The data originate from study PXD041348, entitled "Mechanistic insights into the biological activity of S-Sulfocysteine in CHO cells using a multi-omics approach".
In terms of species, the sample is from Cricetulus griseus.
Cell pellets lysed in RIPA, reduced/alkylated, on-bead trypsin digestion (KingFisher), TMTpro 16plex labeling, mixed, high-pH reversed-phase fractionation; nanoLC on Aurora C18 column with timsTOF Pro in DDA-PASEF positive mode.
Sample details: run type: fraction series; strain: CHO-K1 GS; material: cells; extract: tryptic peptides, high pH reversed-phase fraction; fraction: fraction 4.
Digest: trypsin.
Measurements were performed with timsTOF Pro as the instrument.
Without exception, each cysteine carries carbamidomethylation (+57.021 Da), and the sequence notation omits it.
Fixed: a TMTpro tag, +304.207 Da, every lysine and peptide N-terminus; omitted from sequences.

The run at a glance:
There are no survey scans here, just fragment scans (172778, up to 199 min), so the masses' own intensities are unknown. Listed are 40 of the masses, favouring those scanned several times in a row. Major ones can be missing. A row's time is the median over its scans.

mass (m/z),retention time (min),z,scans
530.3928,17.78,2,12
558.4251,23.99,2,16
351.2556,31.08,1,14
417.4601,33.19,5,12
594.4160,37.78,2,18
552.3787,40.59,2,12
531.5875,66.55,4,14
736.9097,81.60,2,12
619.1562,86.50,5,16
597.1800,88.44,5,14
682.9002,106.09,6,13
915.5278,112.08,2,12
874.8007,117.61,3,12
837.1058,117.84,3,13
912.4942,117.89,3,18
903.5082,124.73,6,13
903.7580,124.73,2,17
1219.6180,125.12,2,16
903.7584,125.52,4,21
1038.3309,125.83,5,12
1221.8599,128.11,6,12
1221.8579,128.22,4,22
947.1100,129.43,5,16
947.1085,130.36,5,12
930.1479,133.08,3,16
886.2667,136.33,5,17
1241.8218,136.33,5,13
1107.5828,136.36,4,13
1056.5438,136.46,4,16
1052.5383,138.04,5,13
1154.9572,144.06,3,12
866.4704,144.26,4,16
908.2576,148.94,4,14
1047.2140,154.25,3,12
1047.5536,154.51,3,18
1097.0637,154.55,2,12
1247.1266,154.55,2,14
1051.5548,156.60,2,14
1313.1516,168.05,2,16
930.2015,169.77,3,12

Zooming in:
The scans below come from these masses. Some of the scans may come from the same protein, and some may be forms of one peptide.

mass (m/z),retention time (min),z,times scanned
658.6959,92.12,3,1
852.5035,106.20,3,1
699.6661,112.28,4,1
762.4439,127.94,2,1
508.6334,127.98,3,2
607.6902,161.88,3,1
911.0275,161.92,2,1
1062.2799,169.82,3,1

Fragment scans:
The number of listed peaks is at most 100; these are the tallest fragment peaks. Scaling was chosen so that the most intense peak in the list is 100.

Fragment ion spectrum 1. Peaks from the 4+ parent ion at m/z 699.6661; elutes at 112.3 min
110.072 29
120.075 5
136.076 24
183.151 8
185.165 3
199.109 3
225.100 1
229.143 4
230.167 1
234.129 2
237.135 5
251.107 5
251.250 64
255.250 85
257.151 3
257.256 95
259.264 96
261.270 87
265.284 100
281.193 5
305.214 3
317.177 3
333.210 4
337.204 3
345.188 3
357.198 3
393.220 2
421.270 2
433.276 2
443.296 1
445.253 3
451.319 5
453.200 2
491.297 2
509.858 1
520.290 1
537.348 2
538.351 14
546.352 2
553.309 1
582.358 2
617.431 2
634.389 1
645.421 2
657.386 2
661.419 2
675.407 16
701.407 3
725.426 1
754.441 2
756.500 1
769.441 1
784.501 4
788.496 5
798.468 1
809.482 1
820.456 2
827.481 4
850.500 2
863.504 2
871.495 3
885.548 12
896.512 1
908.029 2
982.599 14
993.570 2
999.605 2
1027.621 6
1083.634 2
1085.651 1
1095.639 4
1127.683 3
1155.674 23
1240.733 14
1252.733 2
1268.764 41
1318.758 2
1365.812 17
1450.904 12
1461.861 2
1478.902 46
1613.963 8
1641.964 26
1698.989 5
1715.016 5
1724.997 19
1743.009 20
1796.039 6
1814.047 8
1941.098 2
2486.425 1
Best hit: QLVRPEQLPIYTAPPLHSK
Conf.: 99%
Other contenders: -
Source protein: MICOS complex subunit (Apool, A0A9J7GKX8)
Interpreted peaks:
- 110.072: Imm-H
- 136.076: Imm-Y
- 305.214: intact tag
- 433.276: b1
- 445.253: internal PPLH
- 451.319: y1
- 538.351: y2
- 546.352: b2
- 617.431: a3
- 645.421: b3
- 675.407: y3
- 784.501: b4-NH3
- 788.496: y4
- 863.504: b12-NH3(2+)
- 885.548: y5
- 982.599: y6
- 1027.621: b6
- 1127.683: a7
- 1155.674: b7
- 1268.764: b8
- 1365.812: b9
- 1450.904: a10
- 1461.861: b10-NH3
- 1478.902: b10
- 1613.963: a11
- 1641.964: b11
- 1715.016: a12
- 1724.997: b12-H2O
- 1743.009: b12
- 1796.039: b13-H2O
- 1814.047: b13

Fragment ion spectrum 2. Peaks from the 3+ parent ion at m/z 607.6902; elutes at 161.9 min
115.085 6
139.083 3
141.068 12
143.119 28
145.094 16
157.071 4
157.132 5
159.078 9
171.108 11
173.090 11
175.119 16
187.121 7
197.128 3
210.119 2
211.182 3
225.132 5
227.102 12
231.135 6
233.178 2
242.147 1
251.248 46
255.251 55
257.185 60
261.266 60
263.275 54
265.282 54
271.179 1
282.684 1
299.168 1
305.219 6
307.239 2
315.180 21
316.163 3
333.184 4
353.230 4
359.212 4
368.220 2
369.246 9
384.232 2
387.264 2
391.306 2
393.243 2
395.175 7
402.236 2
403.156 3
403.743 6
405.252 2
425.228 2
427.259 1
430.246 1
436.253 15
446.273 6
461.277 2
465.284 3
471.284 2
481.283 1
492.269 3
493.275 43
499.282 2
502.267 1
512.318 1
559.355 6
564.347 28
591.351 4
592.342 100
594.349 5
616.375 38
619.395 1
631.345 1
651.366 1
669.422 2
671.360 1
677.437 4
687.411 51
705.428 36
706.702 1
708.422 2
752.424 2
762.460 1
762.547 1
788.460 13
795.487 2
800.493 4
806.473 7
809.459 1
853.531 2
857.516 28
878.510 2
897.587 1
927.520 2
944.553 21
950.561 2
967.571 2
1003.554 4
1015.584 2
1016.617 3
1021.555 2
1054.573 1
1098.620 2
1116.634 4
Best hit: MGVITASGLAGLLSAR
Conf.: 99%
Other contenders: -
Source protein: MICOS complex subunit (Apool, A0A9J7GKX8)
Interpreted peaks:
- 173.090: internal TA
- 175.119: y1
- 242.147: internal GLA
- 271.179: y5-H2O(2+)
- 299.168: internal GLAG
- 315.180: y3-H2O
- 316.163: y3-NH3
- 333.184: y3
- 436.253: b1
- 446.273: y4
- 465.284: a2
- 493.275: b2
- 559.355: y5
- 564.347: a3
- 592.342: b3
- 616.375: y6
- 687.411: y7
- 705.428: b4
- 788.460: b5-H2O
- 800.493: y8
- 806.473: b5
- 857.516: y9
- 927.520: y10-NH3
- 944.553: y10
- 1003.554: b8-H2O
- 1015.584: y11
- 1021.555: b8
- 1098.620: y12-H2O
- 1116.634: y12

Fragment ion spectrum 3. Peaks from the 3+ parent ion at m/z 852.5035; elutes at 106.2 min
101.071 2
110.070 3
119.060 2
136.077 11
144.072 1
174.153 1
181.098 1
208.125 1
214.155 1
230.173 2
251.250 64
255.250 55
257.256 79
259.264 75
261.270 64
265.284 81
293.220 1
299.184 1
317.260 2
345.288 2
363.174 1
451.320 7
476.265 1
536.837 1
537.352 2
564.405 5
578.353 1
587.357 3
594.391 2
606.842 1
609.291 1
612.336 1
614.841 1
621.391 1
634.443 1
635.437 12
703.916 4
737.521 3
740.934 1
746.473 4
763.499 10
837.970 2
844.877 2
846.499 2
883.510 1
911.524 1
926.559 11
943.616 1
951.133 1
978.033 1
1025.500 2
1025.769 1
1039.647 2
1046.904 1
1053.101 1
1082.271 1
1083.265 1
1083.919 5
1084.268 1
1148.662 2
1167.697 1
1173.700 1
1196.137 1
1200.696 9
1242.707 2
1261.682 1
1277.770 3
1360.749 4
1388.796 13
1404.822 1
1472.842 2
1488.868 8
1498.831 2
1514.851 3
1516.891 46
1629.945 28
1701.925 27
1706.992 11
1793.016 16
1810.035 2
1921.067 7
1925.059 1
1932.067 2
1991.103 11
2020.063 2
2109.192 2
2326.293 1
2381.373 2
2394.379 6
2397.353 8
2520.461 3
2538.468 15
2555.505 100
Best hit: KAYTTSQQIYQAIK
Conf.: 99%
Other contenders: -
Source protein: MICOS complex subunit (Apool, A0A9J7GKX8)
Interpreted peaks:
- 101.071: Imm-Q
- 136.077: Imm-Y
- 451.320: y1
- 536.837: b4(2+)
- 564.405: y2
- 578.353: b5-H2O(2+)
- 587.357: b5(2+)
- 635.437: y3
- 737.521: b1
- 746.473: y4-NH3
- 763.499: y4
- 846.499: precursor-H2O(3+)
- 926.559: y5
- 943.616: a3
- 1039.647: y6
- 1053.101: b13(2+)
- 1167.697: y7
- 1173.700: b5
- 1388.796: b7
- 1488.868: a8
- 1498.831: b8-H2O
- 1516.891: b8
- 1629.945: b9
- 1793.016: b10
- 1921.067: b11
- 2555.505: precursor

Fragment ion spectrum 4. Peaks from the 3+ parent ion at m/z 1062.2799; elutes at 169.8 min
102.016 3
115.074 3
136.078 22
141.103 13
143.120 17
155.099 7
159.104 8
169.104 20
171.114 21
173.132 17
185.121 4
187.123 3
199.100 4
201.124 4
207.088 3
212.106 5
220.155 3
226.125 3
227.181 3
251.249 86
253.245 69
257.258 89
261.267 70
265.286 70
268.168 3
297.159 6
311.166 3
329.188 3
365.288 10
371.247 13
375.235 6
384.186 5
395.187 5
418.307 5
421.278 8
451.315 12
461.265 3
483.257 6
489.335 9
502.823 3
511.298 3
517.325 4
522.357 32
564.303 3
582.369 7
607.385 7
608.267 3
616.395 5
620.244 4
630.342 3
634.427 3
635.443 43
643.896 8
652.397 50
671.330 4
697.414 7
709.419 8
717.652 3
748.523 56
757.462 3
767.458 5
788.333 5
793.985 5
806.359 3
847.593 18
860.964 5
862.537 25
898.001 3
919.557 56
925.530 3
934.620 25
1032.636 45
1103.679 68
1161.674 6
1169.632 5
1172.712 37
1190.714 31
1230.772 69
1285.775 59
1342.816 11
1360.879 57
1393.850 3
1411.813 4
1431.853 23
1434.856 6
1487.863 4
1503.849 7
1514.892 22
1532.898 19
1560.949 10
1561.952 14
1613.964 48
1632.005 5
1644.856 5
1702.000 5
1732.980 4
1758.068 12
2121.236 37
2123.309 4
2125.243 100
Best hit: IAYPLGLASLGATVCYPAQSVIIAK
Conf.: 99%
Other contenders: -
Source protein: MICOS complex subunit (Apool, A0A9J7GKX8)
Interpreted peaks:
- 136.078: Imm-Y
- 171.114: internal LG
- 201.124: internal SL
- 384.186: internal PAQS
- 451.315: y1
- 483.257: internal PAQSV
- 489.335: b2
- 522.357: y2
- 607.385: y9-NH3(2+)
- 635.443: y3
- 652.397: b3
- 697.414: y10(2+)
- 748.523: y4
- 847.593: y5
- 862.537: b5
- 919.557: b6
- 934.620: y6
- 1032.636: b7
- 1103.679: b8
- 1172.712: b9-H2O
- 1190.714: b9
- 1230.772: y9
- 1285.775: b10-H2O
- 1342.816: b11-H2O
- 1393.850: y10
- 1431.853: b12
- 1514.892: b13-H2O
- 1532.898: b13
- 1613.964: b14-H2O

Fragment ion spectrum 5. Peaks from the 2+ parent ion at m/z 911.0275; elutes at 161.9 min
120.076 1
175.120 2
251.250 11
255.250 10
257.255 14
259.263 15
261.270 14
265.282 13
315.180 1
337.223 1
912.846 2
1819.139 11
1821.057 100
Best hit: MGVITASGLAGLLSAR
Conf.: 60%
Other contenders: -
Source protein: MICOS complex subunit (Apool, A0A9J7GKX8), if the peptide is right
Interpreted peaks:
- 175.120: y1
- 315.180: y3-H2O
- 1821.057: precursor

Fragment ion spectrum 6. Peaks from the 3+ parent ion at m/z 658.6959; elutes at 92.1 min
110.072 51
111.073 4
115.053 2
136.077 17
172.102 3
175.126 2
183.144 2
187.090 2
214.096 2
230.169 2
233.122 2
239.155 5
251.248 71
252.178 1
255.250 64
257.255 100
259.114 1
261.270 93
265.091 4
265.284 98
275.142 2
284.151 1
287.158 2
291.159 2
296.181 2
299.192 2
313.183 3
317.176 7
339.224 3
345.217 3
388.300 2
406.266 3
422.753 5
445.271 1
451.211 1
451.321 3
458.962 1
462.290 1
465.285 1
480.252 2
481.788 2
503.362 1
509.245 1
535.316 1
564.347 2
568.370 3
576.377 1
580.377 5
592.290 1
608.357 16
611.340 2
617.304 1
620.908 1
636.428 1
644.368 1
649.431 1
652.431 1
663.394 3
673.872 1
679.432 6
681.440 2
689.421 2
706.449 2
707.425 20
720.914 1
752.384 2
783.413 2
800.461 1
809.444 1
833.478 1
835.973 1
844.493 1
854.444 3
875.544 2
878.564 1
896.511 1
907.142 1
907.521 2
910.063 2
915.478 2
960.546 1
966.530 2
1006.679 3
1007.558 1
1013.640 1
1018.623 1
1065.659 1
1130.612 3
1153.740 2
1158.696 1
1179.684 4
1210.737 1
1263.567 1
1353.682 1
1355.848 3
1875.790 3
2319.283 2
Best hit: TTTVHYIGWCK
Conf.: 99%
Other contenders: -
Source protein: MICOS complex subunit (Apool, A0A9J7GKX8)
Interpreted peaks:
- 110.072: Imm-H
- 136.077: Imm-Y
- 406.266: b1
- 422.753: b5(2+)
- 451.321: y1
- 580.377: a3
- 608.357: b3
- 611.340: y2
- 679.432: a4
- 689.421: b4-H2O
- 707.425: b4
- 844.493: b5
- 854.444: y4
- 1007.558: b6
- 1130.612: y6

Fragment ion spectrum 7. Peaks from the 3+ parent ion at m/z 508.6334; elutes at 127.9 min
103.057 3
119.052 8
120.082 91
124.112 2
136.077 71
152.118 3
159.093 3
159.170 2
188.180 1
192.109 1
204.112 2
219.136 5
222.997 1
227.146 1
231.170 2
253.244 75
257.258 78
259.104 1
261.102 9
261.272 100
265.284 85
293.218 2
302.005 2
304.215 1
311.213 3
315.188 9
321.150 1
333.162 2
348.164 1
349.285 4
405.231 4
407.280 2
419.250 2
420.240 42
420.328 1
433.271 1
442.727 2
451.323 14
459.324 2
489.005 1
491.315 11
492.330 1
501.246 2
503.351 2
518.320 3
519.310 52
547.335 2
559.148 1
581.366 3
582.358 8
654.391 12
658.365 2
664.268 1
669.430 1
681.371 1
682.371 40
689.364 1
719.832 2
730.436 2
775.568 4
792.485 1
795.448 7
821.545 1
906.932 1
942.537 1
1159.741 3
Best hit: DVYIFMK
Conf.: 98%
Other contenders: -
Source protein: MICOS complex subunit (Apool, A0A9J7GKX8)
Interpreted peaks:
- 120.082: Imm-F
- 136.077: Imm-Y
- 420.240: b1
- 451.323: y1
- 491.315: a2
- 519.310: b2
- 582.358: y2
- 654.391: a3
- 682.371: b3
- 795.448: b4
- 942.537: b5

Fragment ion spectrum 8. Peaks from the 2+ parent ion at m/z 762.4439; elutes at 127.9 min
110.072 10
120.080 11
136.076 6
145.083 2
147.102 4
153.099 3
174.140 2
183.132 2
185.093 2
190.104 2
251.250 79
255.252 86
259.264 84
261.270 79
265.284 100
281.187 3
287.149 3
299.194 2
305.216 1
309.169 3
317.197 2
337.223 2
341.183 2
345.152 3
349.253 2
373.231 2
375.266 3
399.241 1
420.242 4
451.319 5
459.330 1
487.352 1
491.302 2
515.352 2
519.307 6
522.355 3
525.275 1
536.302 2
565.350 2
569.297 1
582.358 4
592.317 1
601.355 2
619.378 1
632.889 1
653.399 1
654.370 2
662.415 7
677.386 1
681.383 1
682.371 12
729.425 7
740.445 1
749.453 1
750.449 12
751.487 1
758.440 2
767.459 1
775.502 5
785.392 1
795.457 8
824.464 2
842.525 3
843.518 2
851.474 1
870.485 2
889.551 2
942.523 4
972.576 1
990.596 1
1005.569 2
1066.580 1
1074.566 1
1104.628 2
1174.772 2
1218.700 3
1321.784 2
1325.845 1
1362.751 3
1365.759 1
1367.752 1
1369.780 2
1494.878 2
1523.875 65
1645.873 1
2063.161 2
The same neutral mass as scan 7, at another charge and at about the same time. Recurring here: scan 7's b1, b2, b3, b4, b5, y1 and y2.
Best hit: DVYIFMK
Conf.: 90%
Other contenders: -
Source protein: MICOS complex subunit (Apool, A0A9J7GKX8)
Interpreted peaks:
- 120.080: Imm-F
- 136.076: Imm-Y
- 305.216: intact tag
- 420.242: b1
- 451.319: y1
- 519.307: b2
- 582.358: y2
- 654.370: a3
- 682.371: b3
- 729.425: y3
- 767.459: a4
- 795.457: b4
- 942.523: b5
- 1005.569: y5
- 1104.628: y6
- 1523.875: precursor

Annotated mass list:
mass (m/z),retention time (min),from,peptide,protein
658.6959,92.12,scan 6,TTTVHYIGWCK,Apool
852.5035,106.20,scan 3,KAYTTSQQIYQAIK,Apool
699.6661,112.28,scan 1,QLVRPEQLPIYTAPPLHSK,Apool
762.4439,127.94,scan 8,DVYIFMK,Apool
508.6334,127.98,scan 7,DVYIFMK,Apool
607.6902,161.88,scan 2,MGVITASGLAGLLSAR,Apool
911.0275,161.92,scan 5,MGVITASGLAGLLSAR (uncertain),"Apool, if the peptide is right"
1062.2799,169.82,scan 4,IAYPLGLASLGATVCYPAQSVIIAK,Apool

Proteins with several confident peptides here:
- Scans 1, 2, 3, 4, 6, 7 and 8: 6 peptides of MICOS complex subunit (Apool, A0A9J7GKX8). These scans cover residues 46-64, 82-99, 127-142, 150-174 and 179-192 of its 277 residues. Scan 5 may belong here too.